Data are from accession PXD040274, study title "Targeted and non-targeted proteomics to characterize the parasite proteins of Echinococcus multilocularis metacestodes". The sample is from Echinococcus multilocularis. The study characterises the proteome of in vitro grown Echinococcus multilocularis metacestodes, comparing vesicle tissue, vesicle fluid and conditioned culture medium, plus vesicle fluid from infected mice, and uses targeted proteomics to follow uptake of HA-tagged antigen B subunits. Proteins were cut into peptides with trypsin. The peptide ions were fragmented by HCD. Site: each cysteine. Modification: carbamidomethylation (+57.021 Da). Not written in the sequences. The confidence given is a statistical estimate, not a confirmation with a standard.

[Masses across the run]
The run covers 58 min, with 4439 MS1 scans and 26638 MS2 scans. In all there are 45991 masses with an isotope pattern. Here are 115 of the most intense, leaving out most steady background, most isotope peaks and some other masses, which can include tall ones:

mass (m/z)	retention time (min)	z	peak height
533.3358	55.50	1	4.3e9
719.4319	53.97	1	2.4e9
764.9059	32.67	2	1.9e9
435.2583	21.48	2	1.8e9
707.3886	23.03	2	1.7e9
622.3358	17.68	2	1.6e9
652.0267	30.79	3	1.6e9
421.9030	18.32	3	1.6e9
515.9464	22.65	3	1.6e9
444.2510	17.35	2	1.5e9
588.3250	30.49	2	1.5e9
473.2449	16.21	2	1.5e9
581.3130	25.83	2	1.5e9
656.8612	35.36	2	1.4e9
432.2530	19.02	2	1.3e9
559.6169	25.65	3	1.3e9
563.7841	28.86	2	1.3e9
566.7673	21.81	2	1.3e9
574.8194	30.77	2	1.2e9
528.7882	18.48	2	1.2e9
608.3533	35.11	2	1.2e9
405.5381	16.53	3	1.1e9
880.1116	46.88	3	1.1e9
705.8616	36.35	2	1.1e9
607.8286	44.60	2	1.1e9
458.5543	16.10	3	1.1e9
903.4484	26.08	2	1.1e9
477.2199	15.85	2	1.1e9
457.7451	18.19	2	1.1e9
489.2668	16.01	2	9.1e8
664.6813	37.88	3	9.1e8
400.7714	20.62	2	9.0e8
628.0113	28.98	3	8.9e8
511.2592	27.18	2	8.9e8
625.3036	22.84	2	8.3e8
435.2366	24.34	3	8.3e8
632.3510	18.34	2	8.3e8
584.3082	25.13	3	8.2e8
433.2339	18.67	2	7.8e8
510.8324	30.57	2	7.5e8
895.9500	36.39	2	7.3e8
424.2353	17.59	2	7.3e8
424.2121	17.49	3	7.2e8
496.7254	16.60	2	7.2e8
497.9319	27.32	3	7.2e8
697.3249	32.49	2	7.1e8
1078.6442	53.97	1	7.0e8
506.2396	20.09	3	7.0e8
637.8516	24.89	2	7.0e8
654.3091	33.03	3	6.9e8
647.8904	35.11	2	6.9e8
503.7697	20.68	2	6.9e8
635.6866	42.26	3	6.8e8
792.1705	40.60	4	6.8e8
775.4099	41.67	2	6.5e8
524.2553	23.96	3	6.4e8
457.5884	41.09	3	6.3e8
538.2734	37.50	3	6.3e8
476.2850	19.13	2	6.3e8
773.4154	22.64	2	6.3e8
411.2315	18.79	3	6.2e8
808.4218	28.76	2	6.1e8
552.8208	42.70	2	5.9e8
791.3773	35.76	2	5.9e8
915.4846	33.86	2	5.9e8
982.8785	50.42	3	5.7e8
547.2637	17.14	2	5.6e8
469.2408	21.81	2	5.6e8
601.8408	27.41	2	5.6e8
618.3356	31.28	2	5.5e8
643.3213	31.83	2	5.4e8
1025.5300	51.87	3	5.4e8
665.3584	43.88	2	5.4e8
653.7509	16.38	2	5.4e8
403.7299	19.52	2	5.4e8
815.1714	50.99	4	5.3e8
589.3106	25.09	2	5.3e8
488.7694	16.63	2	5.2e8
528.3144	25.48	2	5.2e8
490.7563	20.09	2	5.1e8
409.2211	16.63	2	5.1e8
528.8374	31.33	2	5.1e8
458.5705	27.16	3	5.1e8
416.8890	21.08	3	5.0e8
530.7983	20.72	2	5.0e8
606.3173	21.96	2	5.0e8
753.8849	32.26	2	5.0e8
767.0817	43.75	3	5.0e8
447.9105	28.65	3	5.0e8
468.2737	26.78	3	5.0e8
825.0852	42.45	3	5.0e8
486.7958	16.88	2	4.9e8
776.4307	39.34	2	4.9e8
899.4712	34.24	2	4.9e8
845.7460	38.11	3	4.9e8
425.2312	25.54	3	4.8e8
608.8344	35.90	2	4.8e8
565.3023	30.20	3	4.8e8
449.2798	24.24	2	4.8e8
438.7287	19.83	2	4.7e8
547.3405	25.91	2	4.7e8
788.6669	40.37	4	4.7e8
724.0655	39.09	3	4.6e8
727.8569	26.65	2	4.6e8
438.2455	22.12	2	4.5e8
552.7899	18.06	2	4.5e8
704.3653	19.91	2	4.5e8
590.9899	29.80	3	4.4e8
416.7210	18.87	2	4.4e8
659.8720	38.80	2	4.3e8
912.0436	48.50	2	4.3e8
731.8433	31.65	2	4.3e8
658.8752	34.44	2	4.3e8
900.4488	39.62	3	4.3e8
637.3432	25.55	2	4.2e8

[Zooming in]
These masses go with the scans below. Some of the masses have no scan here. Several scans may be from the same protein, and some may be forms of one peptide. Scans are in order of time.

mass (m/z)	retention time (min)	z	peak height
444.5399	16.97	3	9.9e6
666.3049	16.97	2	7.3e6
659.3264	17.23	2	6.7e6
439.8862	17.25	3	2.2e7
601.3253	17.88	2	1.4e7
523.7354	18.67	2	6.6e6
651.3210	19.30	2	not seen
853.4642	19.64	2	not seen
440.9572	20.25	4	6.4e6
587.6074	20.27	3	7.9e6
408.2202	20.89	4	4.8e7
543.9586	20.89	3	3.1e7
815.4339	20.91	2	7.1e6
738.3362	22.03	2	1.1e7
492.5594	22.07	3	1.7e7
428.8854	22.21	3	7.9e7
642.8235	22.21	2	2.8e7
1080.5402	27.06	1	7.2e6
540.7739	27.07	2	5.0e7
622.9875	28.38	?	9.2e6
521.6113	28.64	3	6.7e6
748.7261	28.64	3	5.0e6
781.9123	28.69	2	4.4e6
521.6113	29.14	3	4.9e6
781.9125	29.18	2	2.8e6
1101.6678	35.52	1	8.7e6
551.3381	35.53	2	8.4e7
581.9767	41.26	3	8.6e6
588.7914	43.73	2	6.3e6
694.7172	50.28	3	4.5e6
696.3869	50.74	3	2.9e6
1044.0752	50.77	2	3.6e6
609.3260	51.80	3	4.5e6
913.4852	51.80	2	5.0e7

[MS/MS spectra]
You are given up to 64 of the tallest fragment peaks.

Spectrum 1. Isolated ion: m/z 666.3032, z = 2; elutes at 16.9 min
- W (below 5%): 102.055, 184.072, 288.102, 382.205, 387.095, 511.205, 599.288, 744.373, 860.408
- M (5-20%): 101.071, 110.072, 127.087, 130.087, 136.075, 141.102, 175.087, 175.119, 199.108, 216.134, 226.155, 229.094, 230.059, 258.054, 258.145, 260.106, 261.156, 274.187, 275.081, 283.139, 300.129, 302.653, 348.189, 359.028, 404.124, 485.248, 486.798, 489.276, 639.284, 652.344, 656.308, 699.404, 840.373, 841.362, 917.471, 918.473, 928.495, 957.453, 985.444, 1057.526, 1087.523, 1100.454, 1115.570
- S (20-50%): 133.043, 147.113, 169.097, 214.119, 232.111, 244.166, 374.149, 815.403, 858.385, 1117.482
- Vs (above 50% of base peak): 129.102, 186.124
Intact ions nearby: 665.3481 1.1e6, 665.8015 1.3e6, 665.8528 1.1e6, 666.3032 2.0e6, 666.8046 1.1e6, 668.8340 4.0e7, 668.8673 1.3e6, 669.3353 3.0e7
Proposed peptide: CNEIYYGKER (strong)
Source protein: ATP synthase subunit b (EmuJ_001151500, A0A068YNW8)
Ions assigned: 102.055 Imm-E, 133.043 a_1, 136.075 Imm-Y, 175.119 y_1, 258.054 b_2-NH3, 275.081 b_2, 387.095 b_3-NH3, 404.124 b_3, 489.276 y_4, 652.344 y_5, 815.403 y_6, 928.495 y_7, 1057.526 y_8

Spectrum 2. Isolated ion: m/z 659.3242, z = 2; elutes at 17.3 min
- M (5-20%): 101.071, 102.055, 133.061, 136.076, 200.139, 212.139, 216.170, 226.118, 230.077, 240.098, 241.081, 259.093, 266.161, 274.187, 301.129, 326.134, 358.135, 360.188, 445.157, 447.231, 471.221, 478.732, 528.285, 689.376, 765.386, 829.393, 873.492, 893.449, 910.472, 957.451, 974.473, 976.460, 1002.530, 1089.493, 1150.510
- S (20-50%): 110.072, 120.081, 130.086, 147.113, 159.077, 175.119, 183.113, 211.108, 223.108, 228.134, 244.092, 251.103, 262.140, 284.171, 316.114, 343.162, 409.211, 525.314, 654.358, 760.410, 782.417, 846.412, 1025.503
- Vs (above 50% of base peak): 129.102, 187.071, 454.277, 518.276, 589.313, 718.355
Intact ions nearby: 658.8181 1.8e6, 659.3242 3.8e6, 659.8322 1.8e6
Proposed peptide: DAEELANKYHK (very strong)
Source protein: ATP synthase subunit b (EmuJ_001151500, A0A068YNW8)
Ions assigned: 102.055 Imm-E, 110.072 Imm-H, 129.102 y_1-H2O, 130.086 y_1-NH3, 136.076 Imm-Y, 147.113 y_1, 159.077 a_2, 187.071 b_2, 266.161 y_2-H2O, 284.171 y_2, 316.114 b_3, 445.157 b_4, 447.231 y_3, 689.376 y_5, 760.410 y_6, 873.492 y_7, 1002.530 y_8

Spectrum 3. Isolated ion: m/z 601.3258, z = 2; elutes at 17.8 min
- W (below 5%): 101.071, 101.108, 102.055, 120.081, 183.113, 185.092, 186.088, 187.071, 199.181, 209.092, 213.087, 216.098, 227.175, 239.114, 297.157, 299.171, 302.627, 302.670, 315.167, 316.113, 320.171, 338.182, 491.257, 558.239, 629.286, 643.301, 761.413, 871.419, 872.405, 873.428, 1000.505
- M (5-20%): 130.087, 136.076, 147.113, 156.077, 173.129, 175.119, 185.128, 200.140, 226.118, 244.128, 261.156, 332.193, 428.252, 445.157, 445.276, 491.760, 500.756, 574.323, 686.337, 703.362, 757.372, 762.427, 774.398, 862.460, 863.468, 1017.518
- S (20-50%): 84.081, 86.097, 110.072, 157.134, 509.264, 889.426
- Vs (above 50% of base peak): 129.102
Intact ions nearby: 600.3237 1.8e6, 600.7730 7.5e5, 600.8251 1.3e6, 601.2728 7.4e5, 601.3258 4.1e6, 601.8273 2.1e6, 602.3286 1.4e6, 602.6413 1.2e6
Proposed peptide: AIKDAEELANK (very strong)
Source protein: ATP synthase subunit b (EmuJ_001151500, A0A068YNW8)
Ions assigned: 84.081 Imm-K-NH3, 86.097 Imm-L/I, 101.108 Imm-K, 102.055 Imm-E, 129.102 y_1-H2O, 130.087 y_1-NH3, 147.113 y_1, 157.134 a_2, 185.128 b_2, 186.088 int(AN), 187.071 int(DA), 244.128 y_2-NH3, 261.156 y_2, 299.171 int(LAN), 315.167 y_3-NH3, 316.113 int(DAE), 332.193 y_3, 428.252 b_4, 445.157 int(DAEE), 445.276 y_4, 500.756 y_9-NH3++, 509.264 y_9++, 574.323 y_5, 686.337 y_6-NH3, 703.362 y_6, 757.372 b_7, 774.398 y_7, 871.419 y_8-H2O, 872.405 y_8-NH3, 889.426 y_8, 1017.518 y_9

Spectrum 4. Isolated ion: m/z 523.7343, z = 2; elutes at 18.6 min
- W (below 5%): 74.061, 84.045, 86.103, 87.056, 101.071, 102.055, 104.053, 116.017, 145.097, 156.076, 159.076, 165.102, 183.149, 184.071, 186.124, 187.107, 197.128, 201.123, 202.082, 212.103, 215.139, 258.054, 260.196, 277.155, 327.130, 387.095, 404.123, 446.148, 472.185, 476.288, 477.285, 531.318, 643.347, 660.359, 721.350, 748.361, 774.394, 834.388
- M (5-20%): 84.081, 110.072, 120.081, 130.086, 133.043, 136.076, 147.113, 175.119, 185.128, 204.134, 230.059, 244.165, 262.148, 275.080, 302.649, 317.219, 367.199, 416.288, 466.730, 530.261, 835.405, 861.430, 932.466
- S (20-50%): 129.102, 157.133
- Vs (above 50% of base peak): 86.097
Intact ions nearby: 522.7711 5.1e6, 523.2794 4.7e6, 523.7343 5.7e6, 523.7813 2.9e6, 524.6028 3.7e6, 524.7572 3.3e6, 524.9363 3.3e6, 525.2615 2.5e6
Compared with scan 1, the neutral mass is about 285.14 Da lighter. The peaks in common include scan 1's b_2 and b_3. Moved by the same mass: scan 1's y_4 to 204.134 (y_2 here), y_5 to 367.199 (y_3 here), y_6 to 530.261 (y_4 here), y_7 to 643.347 (y_5 here).
Proposed peptide: CNEIYYGK (very strong)
Source protein: ATP synthase subunit b (EmuJ_001151500, A0A068YNW8)
Ions assigned: 84.045 Imm-E-H2O, 84.081 Imm-K-NH3, 86.097 Imm-L/I, 87.056 Imm-N, 102.055 Imm-E, 129.102 y_1-H2O, 130.086 y_1-NH3, 133.043 a_1, 136.076 Imm-Y, 147.113 y_1, 186.124 y_2-H2O, 187.107 y_2-NH3, 204.134 y_2, 258.054 b_2-NH3, 275.080 b_2, 367.199 y_3, 387.095 b_3-NH3, 404.123 b_3, 530.261 y_4, 643.347 y_5
Apparently also in the isolation window: IASNEDVGLK [z=2] - 185.128 b_2, 260.196 y_2, 317.219 y_3, 416.288 y_4, 660.359 y_6, 861.430 y_8, 932.466 y_9

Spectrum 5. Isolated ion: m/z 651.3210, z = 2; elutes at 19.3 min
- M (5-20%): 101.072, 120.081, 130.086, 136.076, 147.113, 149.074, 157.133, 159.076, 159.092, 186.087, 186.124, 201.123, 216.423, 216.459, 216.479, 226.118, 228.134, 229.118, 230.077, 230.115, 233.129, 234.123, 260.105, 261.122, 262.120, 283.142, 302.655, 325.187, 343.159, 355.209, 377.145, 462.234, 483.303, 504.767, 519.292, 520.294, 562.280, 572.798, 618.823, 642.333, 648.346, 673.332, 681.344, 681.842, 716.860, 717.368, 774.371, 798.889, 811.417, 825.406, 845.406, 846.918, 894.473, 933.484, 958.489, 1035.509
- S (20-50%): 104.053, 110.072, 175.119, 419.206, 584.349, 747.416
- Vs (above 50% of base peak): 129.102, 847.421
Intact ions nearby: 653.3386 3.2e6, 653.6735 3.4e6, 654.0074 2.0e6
Proposed peptide: IDNFYTKPM[Oxidation]R as its M+1 isotope (very strong)
Source protein: ATP synthase subunit b (EmuJ_001151500, A0A068YNW8)
Ions assigned: 104.053 Imm-M, 120.081 Imm-F, 136.076 Imm-Y, 175.119 y_1, 201.123 a_2, 229.118 b_2, 343.159 b_3, 355.209 y_3-CH4SO, 377.145 int(DNF), 419.206 y_3, 483.303 y_4-CH4SO, 584.349 y_5-CH4SO, 618.823 p-CH4SO++, 648.346 y_5, 747.416 y_6-CH4SO, 811.417 y_6, 958.489 y_7

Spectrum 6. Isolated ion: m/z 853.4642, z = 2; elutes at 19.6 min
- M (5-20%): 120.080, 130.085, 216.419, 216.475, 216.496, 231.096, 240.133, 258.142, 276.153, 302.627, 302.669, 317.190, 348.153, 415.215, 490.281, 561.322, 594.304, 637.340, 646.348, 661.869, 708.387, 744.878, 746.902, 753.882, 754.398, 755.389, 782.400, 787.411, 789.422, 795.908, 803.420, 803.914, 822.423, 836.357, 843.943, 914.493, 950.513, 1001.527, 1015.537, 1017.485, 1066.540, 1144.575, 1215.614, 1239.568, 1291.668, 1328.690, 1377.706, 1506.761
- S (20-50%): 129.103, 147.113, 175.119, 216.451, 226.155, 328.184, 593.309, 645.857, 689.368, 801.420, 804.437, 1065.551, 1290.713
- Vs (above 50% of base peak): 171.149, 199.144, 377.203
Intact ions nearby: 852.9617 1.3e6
Proposed peptide: VVESPKDKNFAITEK as its M+1 isotope (very strong)
Source protein: ATP synthase subunit b (EmuJ_001151500, A0A068YNW8)
Ions assigned: 120.080 Imm-F, 129.103 y_1-H2O, 130.085 y_1-NH3, 147.113 y_1, 171.149 a_2, 199.144 b_2, 226.155 int(PK), 231.096 int(TE), 258.142 y_2-H2O, 276.153 y_2, 328.184 b_3, 377.203 y_3, 415.215 b_4, 490.281 y_4, 561.322 y_5, 637.340 y_11-NH3++, 645.857 y_11++, 689.368 y_12++, 708.387 y_6, 744.878 y_13-H2O++, 753.882 y_13++, 755.389 b_7, 803.420 y_14++, 804.437 y_7-H2O, 822.423 y_7, 843.943 p-H2O++, 950.513 y_8, 1065.551 y_9, 1144.575 b_10, 1215.614 b_11, 1290.713 y_11, 1328.690 b_12, 1377.706 y_12, 1506.761 y_13

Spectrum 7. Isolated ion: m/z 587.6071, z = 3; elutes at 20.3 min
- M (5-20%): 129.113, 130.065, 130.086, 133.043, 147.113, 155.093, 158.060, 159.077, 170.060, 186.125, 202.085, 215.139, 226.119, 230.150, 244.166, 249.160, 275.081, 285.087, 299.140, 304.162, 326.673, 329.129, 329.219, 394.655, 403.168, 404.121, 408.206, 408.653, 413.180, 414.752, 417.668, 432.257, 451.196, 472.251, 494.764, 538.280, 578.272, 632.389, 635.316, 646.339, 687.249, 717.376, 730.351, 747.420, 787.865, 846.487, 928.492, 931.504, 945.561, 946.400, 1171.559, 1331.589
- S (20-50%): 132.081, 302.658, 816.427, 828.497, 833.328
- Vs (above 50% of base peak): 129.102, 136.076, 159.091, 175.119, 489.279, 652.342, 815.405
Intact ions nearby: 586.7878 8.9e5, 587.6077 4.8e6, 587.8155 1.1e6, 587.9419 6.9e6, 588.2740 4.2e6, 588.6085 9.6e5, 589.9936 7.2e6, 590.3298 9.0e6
Relative to scan 1, this peptide measures about 429.21 Da heavier. Shared peaks include that scan's y_1, y_4, y_5, y_6 and y_7. Shifted by that mass: that scan's b_3 to 833.328 (b_6 here).
Proposed peptide: WDKCNEIYYGKER (very strong)
Source protein: ATP synthase subunit b (EmuJ_001151500, A0A068YNW8)
Ions assigned: 129.113 Imm-R, 133.043 Imm-C(cam), 136.076 Imm-Y, 159.091 Imm-W, 175.119 y_1, 186.125 int(GK), 275.081 int(CN), 304.162 y_2, 326.673 y_5++, 404.121 int(CNE), 408.206 y_6++, 408.653 b_6-NH3++, 413.180 b_3-NH3, 432.257 y_3, 472.251 y_4-NH3, 489.279 y_4, 635.316 y_5-NH3, 652.342 y_5, 687.249 b_5-NH3, 730.351 y_11++, 787.865 y_12++, 815.405 y_6, 833.328 b_6, 928.492 y_7, 946.400 b_7, 1171.559 y_9, 1331.589 y_10

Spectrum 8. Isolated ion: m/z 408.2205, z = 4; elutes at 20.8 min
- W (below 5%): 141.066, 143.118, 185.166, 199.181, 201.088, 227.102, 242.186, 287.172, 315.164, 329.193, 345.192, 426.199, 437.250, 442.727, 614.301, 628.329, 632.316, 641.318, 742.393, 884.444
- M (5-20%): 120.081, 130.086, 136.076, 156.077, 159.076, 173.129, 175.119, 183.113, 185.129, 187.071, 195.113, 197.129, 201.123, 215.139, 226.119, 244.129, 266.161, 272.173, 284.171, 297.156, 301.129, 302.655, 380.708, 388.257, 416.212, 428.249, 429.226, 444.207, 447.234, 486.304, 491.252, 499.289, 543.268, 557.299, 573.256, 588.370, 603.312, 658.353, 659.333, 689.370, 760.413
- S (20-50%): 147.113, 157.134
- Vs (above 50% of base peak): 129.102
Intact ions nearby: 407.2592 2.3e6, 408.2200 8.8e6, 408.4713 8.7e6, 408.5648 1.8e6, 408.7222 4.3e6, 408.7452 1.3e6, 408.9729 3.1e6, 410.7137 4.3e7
Compared with scan 2, this peptide measures about 312.22 Da heavier. Recurring here: that scan's y_1, y_2, y_3, y_5 and y_6. Shifted by that mass: that scan's b_2 to 499.289 (b_5 here), b_3 to 628.329 (b_6 here).
Proposed peptide: AIKDAEELANKYHK (very strong)
Source protein: ATP synthase subunit b (EmuJ_001151500, A0A068YNW8)
Ions assigned: 129.102 y_1-H2O, 130.086 y_1-NH3, 136.076 Imm-Y, 147.113 y_1, 157.134 a_2, 185.129 b_2, 266.161 y_2-H2O, 284.171 y_2, 315.164 int(KDA), 345.192 y_5++, 380.708 y_6++, 428.249 b_4, 429.226 y_3-H2O, 437.250 y_7++, 444.207 int(KDAE), 447.234 y_3, 499.289 b_5, 543.268 int(NKYH), 628.329 b_6, 659.333 y_11++, 689.370 y_5, 760.413 y_6

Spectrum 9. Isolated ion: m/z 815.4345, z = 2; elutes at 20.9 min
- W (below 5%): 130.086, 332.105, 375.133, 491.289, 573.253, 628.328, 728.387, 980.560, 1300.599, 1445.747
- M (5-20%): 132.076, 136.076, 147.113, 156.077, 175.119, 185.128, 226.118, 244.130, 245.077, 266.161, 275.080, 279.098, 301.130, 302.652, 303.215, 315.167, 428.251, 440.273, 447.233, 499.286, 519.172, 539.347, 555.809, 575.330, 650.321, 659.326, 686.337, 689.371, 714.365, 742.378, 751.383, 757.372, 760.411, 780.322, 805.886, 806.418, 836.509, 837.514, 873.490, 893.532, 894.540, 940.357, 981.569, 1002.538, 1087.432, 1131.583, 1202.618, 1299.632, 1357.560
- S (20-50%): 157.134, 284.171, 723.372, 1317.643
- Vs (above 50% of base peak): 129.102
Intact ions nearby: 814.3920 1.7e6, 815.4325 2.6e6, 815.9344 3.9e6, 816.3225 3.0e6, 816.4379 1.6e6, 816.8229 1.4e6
Same neutral mass as scan 8, at another charge and at about the same time. Shared peaks include that scan's b_5, b_6, y_1, y_2, y_3, y_5, y_6 and y_11++.
Proposed peptide: AIKDAEELANKYHK (very strong)
Source protein: ATP synthase subunit b (EmuJ_001151500, A0A068YNW8)
Ions assigned: 129.102 y_1-H2O, 130.086 y_1-NH3, 136.076 Imm-Y, 147.113 y_1, 157.134 a_2, 185.128 b_2, 244.130 int(KD), 266.161 y_2-H2O, 284.171 y_2, 301.130 int(YH), 315.167 int(KDA), 428.251 b_4, 447.233 y_3, 499.286 b_5, 575.330 y_4, 628.328 b_6, 650.321 y_11-H2O++, 659.326 y_11++, 689.371 y_5, 714.365 y_12-H2O++, 723.372 y_12++, 742.378 b_13++, 757.372 b_7, 760.411 y_6, 806.418 p-H2O++, 873.490 y_7, 1002.538 y_8, 1131.583 y_9, 1202.618 y_10, 1299.632 y_11-H2O, 1317.643 y_11, 1445.747 y_12
Apparently also in the isolation window: NCGNVFCGECTTGR [z=2] - 175.119 y_1, 275.080 b_2, 332.105 b_3, 940.357 y_8, 1087.432 y_9, 1357.560 y_12

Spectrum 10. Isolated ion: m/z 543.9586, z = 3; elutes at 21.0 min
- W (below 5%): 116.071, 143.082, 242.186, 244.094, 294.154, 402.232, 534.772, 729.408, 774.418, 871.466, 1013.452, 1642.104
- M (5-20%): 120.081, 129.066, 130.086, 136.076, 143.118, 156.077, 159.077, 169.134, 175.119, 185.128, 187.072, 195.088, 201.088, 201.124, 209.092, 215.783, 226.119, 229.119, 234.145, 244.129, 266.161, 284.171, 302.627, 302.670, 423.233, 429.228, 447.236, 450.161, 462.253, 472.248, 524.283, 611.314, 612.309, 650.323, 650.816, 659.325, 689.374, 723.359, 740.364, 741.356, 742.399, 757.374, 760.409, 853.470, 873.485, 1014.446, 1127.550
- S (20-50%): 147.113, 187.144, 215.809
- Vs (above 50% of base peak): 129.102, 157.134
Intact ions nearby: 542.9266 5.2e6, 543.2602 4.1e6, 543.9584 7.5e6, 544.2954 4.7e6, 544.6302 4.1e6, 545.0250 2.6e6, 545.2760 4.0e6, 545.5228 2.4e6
Same neutral mass as scan 9, at another charge and at about the same time. Shared peaks include scan 9's b_7, y_1, y_2, y_3, y_5, y_6, y_7 and y_11++.
Proposed peptide: AIKDAEELANKYHK (very strong)
Source protein: ATP synthase subunit b (EmuJ_001151500, A0A068YNW8)
Ions assigned: 129.102 y_1-H2O, 130.086 y_1-NH3, 136.076 Imm-Y, 147.113 y_1, 157.134 a_2, 185.128 b_2, 266.161 y_2-H2O, 284.171 y_2, 447.236 y_3, 650.323 y_11-H2O++, 650.816 y_11-NH3++, 659.325 y_11++, 689.374 y_5, 757.374 b_7, 760.409 y_6, 873.485 y_7

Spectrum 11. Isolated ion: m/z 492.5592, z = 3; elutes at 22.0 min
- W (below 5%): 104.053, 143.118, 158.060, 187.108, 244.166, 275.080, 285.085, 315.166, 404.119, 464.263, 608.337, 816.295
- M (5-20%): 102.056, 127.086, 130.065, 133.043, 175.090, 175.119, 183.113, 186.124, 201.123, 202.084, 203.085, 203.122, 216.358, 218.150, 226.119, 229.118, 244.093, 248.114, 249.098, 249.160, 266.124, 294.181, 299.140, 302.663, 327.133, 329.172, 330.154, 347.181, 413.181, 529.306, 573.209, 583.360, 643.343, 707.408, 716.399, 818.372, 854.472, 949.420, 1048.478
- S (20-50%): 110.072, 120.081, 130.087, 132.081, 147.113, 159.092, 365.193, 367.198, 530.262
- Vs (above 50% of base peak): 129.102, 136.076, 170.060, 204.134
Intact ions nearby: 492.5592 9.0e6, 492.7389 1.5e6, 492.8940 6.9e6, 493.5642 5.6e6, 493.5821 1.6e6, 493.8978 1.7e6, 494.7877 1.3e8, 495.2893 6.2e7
Compared with scan 7, the neutral mass is about 285.14 Da lighter. Moved by the same mass: that scan's y_3 to 147.113 (y_1 here), y_4 to 204.134 (y_2 here), y_5 to 367.198 (y_3 here), y_6 to 530.262 (y_4 here), y_7 to 643.343 (y_5 here).
Proposed peptide: WDKCNEIYYGK (very strong)
Source protein: ATP synthase subunit b (EmuJ_001151500, A0A068YNW8)
Ions assigned: 102.056 Imm-E, 129.102 y_1-H2O, 130.087 y_1-NH3, 133.043 Imm-C(cam), 136.076 Imm-Y, 147.113 y_1, 159.092 Imm-W, 186.124 y_2-H2O, 187.108 y_2-NH3, 204.134 y_2, 367.198 y_3, 413.181 b_3-NH3, 530.262 y_4, 573.209 b_4-NH3, 643.343 y_5, 816.295 b_6-NH3

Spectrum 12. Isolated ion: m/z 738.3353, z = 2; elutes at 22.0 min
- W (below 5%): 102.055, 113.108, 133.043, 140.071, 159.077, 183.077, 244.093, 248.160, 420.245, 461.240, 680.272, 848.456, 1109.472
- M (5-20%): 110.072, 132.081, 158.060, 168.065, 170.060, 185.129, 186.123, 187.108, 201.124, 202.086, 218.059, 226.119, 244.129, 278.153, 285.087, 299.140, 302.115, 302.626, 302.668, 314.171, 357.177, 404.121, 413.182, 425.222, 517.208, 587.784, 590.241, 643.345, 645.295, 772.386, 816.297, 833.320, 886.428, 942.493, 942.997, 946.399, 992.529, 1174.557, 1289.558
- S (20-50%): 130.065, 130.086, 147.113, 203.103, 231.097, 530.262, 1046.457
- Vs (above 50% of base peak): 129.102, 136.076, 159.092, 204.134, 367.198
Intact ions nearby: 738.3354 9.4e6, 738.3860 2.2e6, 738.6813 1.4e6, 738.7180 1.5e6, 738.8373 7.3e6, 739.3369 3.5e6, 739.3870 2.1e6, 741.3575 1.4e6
Same neutral mass as scan 11, at another charge and at about the same time. The peaks in common include scan 11's y_1, y_2, y_3, y_4 and y_5.
Proposed peptide: WDKCNEIYYGK (very strong)
Source protein: ATP synthase subunit b (EmuJ_001151500, A0A068YNW8)
Ions assigned: 102.055 Imm-E, 129.102 y_1-H2O, 130.086 y_1-NH3, 133.043 Imm-C(cam), 136.076 Imm-Y, 147.113 y_1, 159.092 Imm-W, 186.123 y_2-H2O, 187.108 y_2-NH3, 204.134 y_2, 244.093 int(NE), 244.129 int(DK), 302.115 b_2, 357.177 int(NEI), 367.198 y_3, 404.121 int(CNE), 413.182 b_3-NH3, 517.208 int(CNEI), 530.262 y_4, 587.784 y_9++, 590.241 b_4, 643.345 y_5, 645.295 y_10++, 772.386 y_6, 816.297 b_6-NH3, 833.320 b_6, 886.428 y_7, 946.399 b_7, 1046.457 y_8, 1109.472 b_8, 1174.557 y_9

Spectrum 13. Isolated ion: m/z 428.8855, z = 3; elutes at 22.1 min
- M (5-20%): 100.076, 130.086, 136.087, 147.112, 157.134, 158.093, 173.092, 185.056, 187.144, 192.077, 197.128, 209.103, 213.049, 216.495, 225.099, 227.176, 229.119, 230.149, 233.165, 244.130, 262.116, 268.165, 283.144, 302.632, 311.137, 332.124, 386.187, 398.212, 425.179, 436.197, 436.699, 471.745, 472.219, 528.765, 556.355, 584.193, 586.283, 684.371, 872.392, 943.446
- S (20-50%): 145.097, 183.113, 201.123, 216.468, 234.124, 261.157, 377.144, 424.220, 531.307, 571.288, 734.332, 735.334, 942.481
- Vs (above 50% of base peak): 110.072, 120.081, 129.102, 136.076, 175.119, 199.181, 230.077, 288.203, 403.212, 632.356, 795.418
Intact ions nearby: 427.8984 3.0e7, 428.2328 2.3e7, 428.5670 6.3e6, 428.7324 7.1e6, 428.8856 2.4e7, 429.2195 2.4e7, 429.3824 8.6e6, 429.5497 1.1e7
Proposed peptide: IDNFYTKPMR (very strong)
Source protein: ATP synthase subunit b (EmuJ_001151500, A0A068YNW8)
Ions assigned: 120.081 Imm-F, 136.076 Imm-Y, 158.093 y_1-NH3, 175.119 y_1, 201.123 a_2, 229.119 b_2, 377.144 int(DNF), 386.187 y_3-NH3, 398.212 y_6++, 403.212 y_3, 425.179 int(NFY), 471.745 y_7++, 472.219 b_4-H2O, 528.765 y_8++, 531.307 y_4, 586.283 y_9++, 632.356 y_5, 795.418 y_6, 942.481 y_7

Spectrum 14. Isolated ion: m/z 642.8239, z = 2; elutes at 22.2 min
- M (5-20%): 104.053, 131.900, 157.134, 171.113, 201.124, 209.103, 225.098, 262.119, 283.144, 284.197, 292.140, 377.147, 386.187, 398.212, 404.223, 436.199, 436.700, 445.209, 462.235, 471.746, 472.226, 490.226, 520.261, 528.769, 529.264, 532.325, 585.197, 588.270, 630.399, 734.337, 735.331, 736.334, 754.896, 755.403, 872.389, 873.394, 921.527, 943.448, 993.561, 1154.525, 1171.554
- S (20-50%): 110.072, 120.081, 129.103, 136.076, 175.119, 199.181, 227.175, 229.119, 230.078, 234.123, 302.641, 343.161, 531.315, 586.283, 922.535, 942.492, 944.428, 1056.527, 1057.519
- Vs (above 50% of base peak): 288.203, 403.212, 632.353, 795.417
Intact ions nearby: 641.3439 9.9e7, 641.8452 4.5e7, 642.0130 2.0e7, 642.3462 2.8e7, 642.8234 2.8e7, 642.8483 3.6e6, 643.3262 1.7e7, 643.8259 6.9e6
The same neutral mass as scan 13, at another charge and at about the same time. Recurring here: that scan's y_3, y_5, y_6, y_6++, y_7, y_7++, y_8++ and y_9++.
Proposed peptide: IDNFYTKPMR (very strong)
Source protein: ATP synthase subunit b (EmuJ_001151500, A0A068YNW8)
Ions assigned: 104.053 Imm-M, 120.081 Imm-F, 136.076 Imm-Y, 175.119 y_1, 201.124 a_2, 229.119 b_2, 230.078 int(DN), 234.123 int(NF-CO), 262.119 int(NF), 343.161 b_3, 377.147 int(DNF), 386.187 y_3-NH3, 398.212 y_6++, 403.212 y_3, 462.235 a_4, 471.746 y_7++, 490.226 b_4, 528.769 y_8++, 586.283 y_9++, 632.353 y_5, 736.334 b_6-H2O, 795.417 y_6, 942.492 y_7, 1056.527 y_8, 1154.525 y_9-NH3, 1171.554 y_9

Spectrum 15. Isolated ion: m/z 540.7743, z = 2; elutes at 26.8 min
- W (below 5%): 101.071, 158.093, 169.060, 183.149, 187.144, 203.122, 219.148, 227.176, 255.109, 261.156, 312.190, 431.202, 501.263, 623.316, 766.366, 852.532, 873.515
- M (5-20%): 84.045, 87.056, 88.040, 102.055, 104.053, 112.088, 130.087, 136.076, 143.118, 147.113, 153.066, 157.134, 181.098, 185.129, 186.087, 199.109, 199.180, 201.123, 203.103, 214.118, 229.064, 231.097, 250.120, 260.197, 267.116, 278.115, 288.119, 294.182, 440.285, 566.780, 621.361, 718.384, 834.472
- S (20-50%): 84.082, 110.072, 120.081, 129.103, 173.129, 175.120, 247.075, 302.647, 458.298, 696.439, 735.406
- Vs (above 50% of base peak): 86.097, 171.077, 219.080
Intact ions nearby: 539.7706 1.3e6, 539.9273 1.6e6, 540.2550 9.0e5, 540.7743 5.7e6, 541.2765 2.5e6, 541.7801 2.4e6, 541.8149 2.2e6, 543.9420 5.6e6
Proposed peptide: DMVNYPTIK (very strong)
Source protein: ATP synthase subunit b (EmuJ_001151500, A0A068YNW8)
Ions assigned: 84.082 Imm-K-NH3, 86.097 Imm-L/I, 87.056 Imm-N, 88.040 a_1, 104.053 Imm-M, 129.103 y_1-H2O, 130.087 y_1-NH3, 136.076 Imm-Y, 147.113 y_1, 181.098 int(PT-H2O), 199.109 int(PT), 214.118 int(VN), 219.080 a_2, 229.064 b_2-H2O, 247.075 b_2, 250.120 int(NY-CO), 260.197 y_2, 278.115 int(NY), 294.182 int(PTI-H2O), 312.190 int(PTI), 440.285 y_4-H2O, 458.298 y_4, 621.361 y_5, 718.384 y_6-NH3, 735.406 y_6, 834.472 y_7

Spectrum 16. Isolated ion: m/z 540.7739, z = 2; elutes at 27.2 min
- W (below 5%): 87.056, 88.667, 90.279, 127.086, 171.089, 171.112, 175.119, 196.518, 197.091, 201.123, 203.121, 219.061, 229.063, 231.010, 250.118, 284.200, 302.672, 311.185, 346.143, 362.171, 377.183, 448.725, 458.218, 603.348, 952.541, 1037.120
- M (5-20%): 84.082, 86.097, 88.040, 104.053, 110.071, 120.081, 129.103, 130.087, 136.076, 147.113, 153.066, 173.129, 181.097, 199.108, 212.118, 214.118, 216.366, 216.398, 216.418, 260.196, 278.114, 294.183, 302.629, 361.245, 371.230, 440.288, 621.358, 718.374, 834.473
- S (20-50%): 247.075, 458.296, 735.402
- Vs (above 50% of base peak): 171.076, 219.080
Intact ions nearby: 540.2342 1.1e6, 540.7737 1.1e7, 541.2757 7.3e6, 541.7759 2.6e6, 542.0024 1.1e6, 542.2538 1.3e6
The same precursor as scan 15 and at about the same time. The peaks in common include scan 15's b_2, y_1, y_2, y_4, y_5, y_6 and y_7.
Proposed peptide: DMVNYPTIK (very strong)
Source protein: ATP synthase subunit b (EmuJ_001151500, A0A068YNW8)
Ions assigned: 84.082 Imm-K-NH3, 86.097 Imm-L/I, 87.056 Imm-N, 88.040 a_1, 104.053 Imm-M, 129.103 y_1-H2O, 130.087 y_1-NH3, 136.076 Imm-Y, 147.113 y_1, 171.112 int(PT-CO), 181.097 int(PT-H2O), 199.108 int(PT), 214.118 int(VN), 219.080 a_2, 229.063 b_2-H2O, 247.075 b_2, 250.118 int(NY-CO), 260.196 y_2, 278.114 int(NY), 302.672 y_5-NH3++, 311.185 y_5++, 346.143 b_3, 361.245 y_3, 362.171 int(YPT), 377.183 int(VNY), 440.288 y_4-H2O, 458.296 y_4, 603.348 y_5-H2O, 621.358 y_5, 718.374 y_6-NH3, 735.402 y_6, 834.473 y_7

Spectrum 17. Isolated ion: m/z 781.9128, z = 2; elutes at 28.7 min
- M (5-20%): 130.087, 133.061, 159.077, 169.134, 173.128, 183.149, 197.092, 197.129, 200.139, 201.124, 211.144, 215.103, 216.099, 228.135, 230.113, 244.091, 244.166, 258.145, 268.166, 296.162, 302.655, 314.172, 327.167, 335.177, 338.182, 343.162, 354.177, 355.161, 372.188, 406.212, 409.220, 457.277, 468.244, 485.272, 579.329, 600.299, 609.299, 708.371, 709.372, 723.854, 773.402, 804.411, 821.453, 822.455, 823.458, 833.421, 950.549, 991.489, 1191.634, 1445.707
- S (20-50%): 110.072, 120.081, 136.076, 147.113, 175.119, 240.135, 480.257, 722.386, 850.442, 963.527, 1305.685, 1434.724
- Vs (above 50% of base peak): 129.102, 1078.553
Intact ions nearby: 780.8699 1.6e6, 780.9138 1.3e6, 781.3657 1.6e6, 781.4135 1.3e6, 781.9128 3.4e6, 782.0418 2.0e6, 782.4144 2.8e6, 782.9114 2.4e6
Proposed peptide: KENIDLQLEAAYR (very strong)
Source protein: ATP synthase subunit b (EmuJ_001151500, A0A068YNW8)
Ions assigned: 136.076 Imm-Y, 175.119 y_1, 200.139 int(NI-CO), 216.099 int(EN-CO), 228.135 int(NI), 240.135 b_2-H2O, 244.091 int(EN), 258.145 b_2, 296.162 int(LEA-H2O), 314.172 int(LEA), 338.182 y_2, 343.162 int(NID), 354.177 b_3-H2O, 355.161 b_3-NH3, 372.188 b_3, 409.220 y_3, 457.277 a_4, 468.244 b_4-NH3, 480.257 y_4, 485.272 b_4, 600.299 b_5, 609.299 y_5, 722.386 y_6, 773.402 p-NH3++, 833.421 y_7-NH3, 850.442 y_7, 963.527 y_8, 1078.553 y_9, 1191.634 y_10, 1305.685 y_11, 1434.724 y_12

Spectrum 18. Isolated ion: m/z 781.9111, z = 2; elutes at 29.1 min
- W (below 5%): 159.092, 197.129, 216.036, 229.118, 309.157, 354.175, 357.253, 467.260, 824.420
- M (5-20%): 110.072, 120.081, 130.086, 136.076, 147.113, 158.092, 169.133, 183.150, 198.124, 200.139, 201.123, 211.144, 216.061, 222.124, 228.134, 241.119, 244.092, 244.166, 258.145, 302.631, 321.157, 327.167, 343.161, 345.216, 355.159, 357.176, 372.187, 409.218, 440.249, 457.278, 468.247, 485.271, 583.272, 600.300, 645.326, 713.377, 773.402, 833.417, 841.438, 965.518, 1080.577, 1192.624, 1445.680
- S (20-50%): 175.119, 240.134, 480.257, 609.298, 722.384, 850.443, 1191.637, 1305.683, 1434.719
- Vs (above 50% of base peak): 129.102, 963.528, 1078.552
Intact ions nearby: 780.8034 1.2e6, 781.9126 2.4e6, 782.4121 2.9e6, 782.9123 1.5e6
Same precursor as scan 17 and at about the same time. Recurring here: scan 17's y_5, y_6, y_7, y_8, y_9, y_10, y_11 and y_12.
Proposed peptide: KENIDLQLEAAYR (very strong)
Source protein: ATP synthase subunit b (EmuJ_001151500, A0A068YNW8)
Ions assigned: 136.076 Imm-Y, 158.092 y_1-NH3, 175.119 y_1, 200.139 int(NI-CO), 201.123 int(ID-CO), 228.134 int(NI), 229.118 int(ID), 240.134 b_2-H2O, 241.119 b_2-NH3, 244.092 int(EN), 258.145 b_2, 321.157 y_2-NH3, 343.161 int(NID), 354.175 b_3-H2O, 355.159 b_3-NH3, 357.176 int(ENI), 372.187 b_3, 409.218 y_3, 457.278 a_4, 467.260 b_4-H2O, 468.247 b_4-NH3, 480.257 y_4, 485.271 b_4, 583.272 b_5-NH3, 600.300 b_5, 609.298 y_5, 713.377 b_6, 722.384 y_6, 773.402 p-NH3++, 824.420 b_7-NH3, 833.417 y_7-NH3, 841.438 b_7, 850.443 y_7, 963.528 y_8, 1078.552 y_9, 1191.637 y_10, 1305.683 y_11, 1434.719 y_12

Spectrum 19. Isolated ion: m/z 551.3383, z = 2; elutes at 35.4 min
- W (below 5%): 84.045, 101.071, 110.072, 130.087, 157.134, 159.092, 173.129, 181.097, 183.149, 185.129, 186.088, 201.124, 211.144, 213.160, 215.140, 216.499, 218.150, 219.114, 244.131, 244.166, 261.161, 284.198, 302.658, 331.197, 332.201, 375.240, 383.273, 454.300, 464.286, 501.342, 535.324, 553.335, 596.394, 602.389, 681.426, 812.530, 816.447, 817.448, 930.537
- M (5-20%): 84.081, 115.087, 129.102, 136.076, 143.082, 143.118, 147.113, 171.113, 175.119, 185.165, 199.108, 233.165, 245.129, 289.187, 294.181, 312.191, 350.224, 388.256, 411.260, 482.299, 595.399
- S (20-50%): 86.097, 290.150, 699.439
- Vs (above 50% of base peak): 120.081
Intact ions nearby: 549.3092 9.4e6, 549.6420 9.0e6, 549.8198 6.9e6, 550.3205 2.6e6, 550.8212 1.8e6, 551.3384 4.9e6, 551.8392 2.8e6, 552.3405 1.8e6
Proposed peptide: AAFLPTLVAAK (very strong)
Source protein: ATP synthase subunit b (EmuJ_001151500, A0A068YNW8)
Ions assigned: 84.081 Imm-K-NH3, 86.097 Imm-L/I, 115.087 a_2, 120.081 Imm-F, 129.102 y_1-H2O, 130.087 y_1-NH3, 143.082 b_2, 143.118 int(VA-CO), 147.113 y_1, 171.113 int(VA), 181.097 int(PT-H2O), 183.149 int(LP-CO), 185.165 int(LV-CO), 199.108 int(PT), 201.124 y_2-NH3, 211.144 int(LP), 213.160 int(LV), 215.140 int(TL), 218.150 y_2, 219.114 int(AF), 233.165 int(FL-CO), 261.161 int(FL), 284.198 int(LVA), 289.187 y_3, 290.150 b_3, 294.181 int(LPT-H2O), 312.191 int(LPT), 350.224 y_7++, 388.256 y_4, 411.260 int(PTLV), 482.299 int(PTLVA), 501.342 y_5, 553.335 int(PTLVAA), 602.389 y_6, 681.426 y_7-H2O, 699.439 y_7, 812.530 y_8

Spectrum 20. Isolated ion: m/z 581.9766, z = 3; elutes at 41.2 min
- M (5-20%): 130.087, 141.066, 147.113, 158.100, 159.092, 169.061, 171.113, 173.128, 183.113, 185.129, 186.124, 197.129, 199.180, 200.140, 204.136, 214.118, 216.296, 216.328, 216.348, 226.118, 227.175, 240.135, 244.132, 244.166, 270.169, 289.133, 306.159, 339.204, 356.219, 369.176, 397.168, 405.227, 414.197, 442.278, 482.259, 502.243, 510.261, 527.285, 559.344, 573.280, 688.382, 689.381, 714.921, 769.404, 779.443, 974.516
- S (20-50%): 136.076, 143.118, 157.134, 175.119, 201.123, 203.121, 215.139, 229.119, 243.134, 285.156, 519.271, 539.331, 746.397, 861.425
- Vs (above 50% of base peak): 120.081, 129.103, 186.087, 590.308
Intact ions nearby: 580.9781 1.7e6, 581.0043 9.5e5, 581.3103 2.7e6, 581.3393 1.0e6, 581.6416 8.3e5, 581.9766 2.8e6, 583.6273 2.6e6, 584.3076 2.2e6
Proposed peptide: ANVEILEIDGVANVMR as its M+1 isotope (strong)
Source protein: Ndr (EmuJ_001065500, A0A068YLB9)
Ions assigned: 143.118 int(VA-CO), 169.061 b_2-NH3, 171.113 int(VA), 175.119 y_1, 186.087 b_2, 186.124 int(NV-CO), 199.180 int(IL-CO), 201.123 int(VE-CO), 203.121 y_3++, 214.118 int(NV), 215.139 int(EI-CO), 227.175 int(IL), 229.119 int(VE), 243.134 int(EI), 285.156 b_3, 289.133 y_2-NH3, 306.159 y_2, 356.219 int(EIL), 397.168 b_4-NH3, 405.227 y_3, 414.197 b_4, 502.243 y_4-NH3, 510.261 b_5-NH3, 519.271 y_4, 527.285 b_5, 573.280 y_5-NH3, 590.308 y_5, 689.381 y_6, 746.397 y_7, 769.404 b_7, 861.425 y_8, 974.516 y_9

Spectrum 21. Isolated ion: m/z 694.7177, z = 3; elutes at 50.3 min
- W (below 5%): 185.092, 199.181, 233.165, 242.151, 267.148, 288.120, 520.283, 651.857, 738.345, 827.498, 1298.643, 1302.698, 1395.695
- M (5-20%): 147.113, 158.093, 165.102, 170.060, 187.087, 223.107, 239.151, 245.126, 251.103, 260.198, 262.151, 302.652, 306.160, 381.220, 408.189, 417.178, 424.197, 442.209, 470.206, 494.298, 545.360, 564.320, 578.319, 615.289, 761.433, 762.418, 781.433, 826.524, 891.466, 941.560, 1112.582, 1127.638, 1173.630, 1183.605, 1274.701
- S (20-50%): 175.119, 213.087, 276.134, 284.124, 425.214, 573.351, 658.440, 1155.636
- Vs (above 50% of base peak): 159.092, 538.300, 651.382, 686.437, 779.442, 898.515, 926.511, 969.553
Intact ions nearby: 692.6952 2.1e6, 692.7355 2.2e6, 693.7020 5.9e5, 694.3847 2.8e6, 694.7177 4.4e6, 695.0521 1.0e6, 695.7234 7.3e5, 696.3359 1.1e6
Proposed peptide: VRLGFIPDAWFQLLYSR as its M+1 isotope (very strong)
Source protein: ATP synthase subunit b (EmuJ_001151500, A0A068YNW8)
Ions assigned: 158.093 y_1-NH3, 159.092 Imm-W, 175.119 y_1, 185.092 int(PD-CO), 213.087 int(PD), 223.107 int(YS-CO), 239.151 b_2-NH3, 242.151 int(QL), 245.126 y_2-NH3, 251.103 int(YS), 262.151 y_2, 276.134 int(FQ), 284.124 int(PDA), 381.220 y_6-H2O++, 408.189 y_3-NH3, 425.214 y_3, 470.206 int(PDAW), 520.283 y_4-H2O, 538.300 y_4, 545.360 a_5, 573.351 b_5, 578.319 b_10++, 651.382 y_5, 651.857 b_11++, 658.440 a_6, 686.437 b_6, 761.433 y_6-H2O, 762.418 y_6-NH3, 779.442 y_6, 898.515 b_8, 926.511 y_7, 941.560 a_9, 969.553 b_9, 1112.582 y_8, 1127.638 a_10, 1155.636 b_10, 1274.701 a_11, 1298.643 y_10, 1302.698 b_11, 1395.695 y_11

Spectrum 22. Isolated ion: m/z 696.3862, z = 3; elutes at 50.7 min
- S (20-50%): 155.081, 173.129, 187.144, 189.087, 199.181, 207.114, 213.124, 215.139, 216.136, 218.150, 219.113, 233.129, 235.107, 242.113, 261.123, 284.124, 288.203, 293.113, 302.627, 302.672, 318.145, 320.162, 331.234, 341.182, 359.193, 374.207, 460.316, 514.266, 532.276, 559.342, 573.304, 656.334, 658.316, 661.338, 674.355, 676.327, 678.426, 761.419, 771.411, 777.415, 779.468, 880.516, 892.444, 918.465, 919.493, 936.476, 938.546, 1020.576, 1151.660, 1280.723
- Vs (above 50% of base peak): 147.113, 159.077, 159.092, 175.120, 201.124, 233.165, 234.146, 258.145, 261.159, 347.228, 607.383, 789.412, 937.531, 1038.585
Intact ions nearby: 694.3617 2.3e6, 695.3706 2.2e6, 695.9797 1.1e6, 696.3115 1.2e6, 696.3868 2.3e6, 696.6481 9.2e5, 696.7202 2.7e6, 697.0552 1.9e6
Proposed peptide: TGVTGPYLFLTGTTAFLLSK (very strong)
Source protein: ATP synthase subunit b (EmuJ_001151500, A0A068YNW8)
Ions assigned: 147.113 y_1, 155.081 int(GP), 159.077 b_2, 173.129 int(VT-CO), 187.144 int(LT-CO), 201.124 int(VT), 215.139 int(LT), 216.136 y_2-H2O, 219.113 int(AF), 233.129 int(PY-CO), 233.165 int(LF-CO), 234.146 y_2, 258.145 b_3, 261.123 int(PY), 261.159 int(LF), 318.145 int(GPY), 320.162 int(TAF), 341.182 b_4-H2O, 347.228 y_3, 359.193 b_4, 374.207 int(PYL), 460.316 y_4, 607.383 y_5, 658.316 b_7-H2O, 676.327 b_7, 678.426 y_6, 761.419 a_8, 771.411 b_8-H2O, 779.468 y_7, 789.412 b_8, 880.516 y_8, 918.465 b_9-H2O, 936.476 b_9, 937.531 y_9, 1020.576 y_10-H2O, 1038.585 y_10, 1151.660 y_11, 1280.723 y_12-H2O
Apparently also in the isolation window: STYWEYAYEDSMDLIAK [z=3] - 189.087 b_2, 218.150 y_2, 331.234 y_3, 559.342 y_5, 777.415 y_7, 892.444 y_8

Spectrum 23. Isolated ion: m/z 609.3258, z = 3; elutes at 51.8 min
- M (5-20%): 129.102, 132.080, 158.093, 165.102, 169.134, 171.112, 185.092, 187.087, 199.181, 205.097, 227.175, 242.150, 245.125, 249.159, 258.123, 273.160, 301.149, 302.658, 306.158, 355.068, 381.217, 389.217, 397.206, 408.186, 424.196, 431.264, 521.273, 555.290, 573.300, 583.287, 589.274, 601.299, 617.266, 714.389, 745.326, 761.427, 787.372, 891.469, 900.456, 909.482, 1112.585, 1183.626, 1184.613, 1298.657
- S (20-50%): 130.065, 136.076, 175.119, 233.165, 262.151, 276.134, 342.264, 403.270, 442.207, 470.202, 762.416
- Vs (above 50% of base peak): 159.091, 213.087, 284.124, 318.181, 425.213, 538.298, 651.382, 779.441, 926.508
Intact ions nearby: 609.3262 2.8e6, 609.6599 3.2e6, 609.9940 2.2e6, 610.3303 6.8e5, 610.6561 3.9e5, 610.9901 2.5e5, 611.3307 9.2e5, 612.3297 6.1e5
Proposed peptide: LGFIPDAWFQLLYSR (very strong)
Source protein: ATP synthase subunit b (EmuJ_001151500, A0A068YNW8)
Ions assigned: 136.076 Imm-Y, 158.093 y_1-NH3, 159.091 Imm-W, 171.112 b_2, 175.119 y_1, 185.092 int(PD-CO), 199.181 int(LL-CO), 205.097 int(GF), 213.087 int(PD), 227.175 int(LL), 242.150 int(QL), 245.125 y_2-NH3, 258.123 int(AW), 262.151 y_2, 276.134 int(FQ), 284.124 int(PDA), 318.181 b_3, 381.217 y_6-H2O++, 389.217 int(FQL), 397.206 int(IPDA), 403.270 a_4, 408.186 y_3-NH3, 425.213 y_3, 431.264 b_4, 470.202 int(PDAW), 521.273 y_4-NH3, 538.298 y_4, 651.382 y_5, 745.326 int(PDAWFQ), 761.427 y_6-H2O, 762.416 y_6-NH3, 779.441 y_6, 900.456 b_8, 909.482 y_7-NH3, 926.508 y_7, 1112.585 y_8, 1183.626 y_9, 1298.657 y_10

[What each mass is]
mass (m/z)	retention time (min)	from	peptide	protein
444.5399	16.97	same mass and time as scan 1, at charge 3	CNEIYYGKER	ATP synthase subunit b (A0A068YNW8)
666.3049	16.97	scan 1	CNEIYYGKER	ATP synthase subunit b (A0A068YNW8)
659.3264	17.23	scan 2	DAEELANKYHK	ATP synthase subunit b (A0A068YNW8)
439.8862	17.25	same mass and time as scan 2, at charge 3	DAEELANKYHK	ATP synthase subunit b (A0A068YNW8)
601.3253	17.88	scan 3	AIKDAEELANK	ATP synthase subunit b (A0A068YNW8)
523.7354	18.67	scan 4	CNEIYYGK	ATP synthase subunit b (A0A068YNW8)
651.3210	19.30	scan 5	IDNFYTKPM[Oxidation]R as its M+1 isotope	ATP synthase subunit b (A0A068YNW8)
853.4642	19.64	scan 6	VVESPKDKNFAITEK as its M+1 isotope	ATP synthase subunit b (A0A068YNW8)
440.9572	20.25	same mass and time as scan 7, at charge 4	WDKCNEIYYGKER	ATP synthase subunit b (A0A068YNW8)
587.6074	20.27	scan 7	WDKCNEIYYGKER	ATP synthase subunit b (A0A068YNW8)
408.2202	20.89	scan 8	AIKDAEELANKYHK	ATP synthase subunit b (A0A068YNW8)
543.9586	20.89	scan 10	AIKDAEELANKYHK	ATP synthase subunit b (A0A068YNW8)
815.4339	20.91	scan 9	AIKDAEELANKYHK	ATP synthase subunit b (A0A068YNW8)
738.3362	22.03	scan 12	WDKCNEIYYGK	ATP synthase subunit b (A0A068YNW8)
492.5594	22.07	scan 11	WDKCNEIYYGK	ATP synthase subunit b (A0A068YNW8)
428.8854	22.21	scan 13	IDNFYTKPMR	ATP synthase subunit b (A0A068YNW8)
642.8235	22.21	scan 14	IDNFYTKPMR	ATP synthase subunit b (A0A068YNW8)
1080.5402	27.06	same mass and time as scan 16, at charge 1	DMVNYPTIK	ATP synthase subunit b (A0A068YNW8)
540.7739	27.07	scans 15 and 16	DMVNYPTIK	ATP synthase subunit b (A0A068YNW8)
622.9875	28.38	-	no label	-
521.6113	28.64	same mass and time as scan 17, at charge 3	KENIDLQLEAAYR	ATP synthase subunit b (A0A068YNW8)
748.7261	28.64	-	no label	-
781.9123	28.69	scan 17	KENIDLQLEAAYR	ATP synthase subunit b (A0A068YNW8)
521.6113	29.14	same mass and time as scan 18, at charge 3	KENIDLQLEAAYR	ATP synthase subunit b (A0A068YNW8)
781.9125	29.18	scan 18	KENIDLQLEAAYR	ATP synthase subunit b (A0A068YNW8)
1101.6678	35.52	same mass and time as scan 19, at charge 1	AAFLPTLVAAK	ATP synthase subunit b (A0A068YNW8)
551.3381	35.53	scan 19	AAFLPTLVAAK	ATP synthase subunit b (A0A068YNW8)
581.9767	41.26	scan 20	ANVEILEIDGVANVMR as its M+1 isotope	Ndr (A0A068YLB9)
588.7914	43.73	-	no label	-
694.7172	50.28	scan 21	VRLGFIPDAWFQLLYSR as its M+1 isotope	ATP synthase subunit b (A0A068YNW8)
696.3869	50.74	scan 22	TGVTGPYLFLTGTTAFLLSK	ATP synthase subunit b (A0A068YNW8)
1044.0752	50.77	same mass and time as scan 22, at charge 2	TGVTGPYLFLTGTTAFLLSK	ATP synthase subunit b (A0A068YNW8)
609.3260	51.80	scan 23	LGFIPDAWFQLLYSR	ATP synthase subunit b (A0A068YNW8)
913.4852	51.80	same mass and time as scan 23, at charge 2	LGFIPDAWFQLLYSR	ATP synthase subunit b (A0A068YNW8)

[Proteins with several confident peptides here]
- Scans 1, 2, 3, 4, 5, 6, 7, 8, 9, 10, 11, 12, 13, 14, 15, 16, 17, 18, 19, 21, 22 and 23: 15 peptides of ATP synthase subunit b (EmuJ_001151500, A0A068YNW8). These scans cover residues 38-66, 75-96, 104-140, 182-191 and 211-234 of its 307 residues.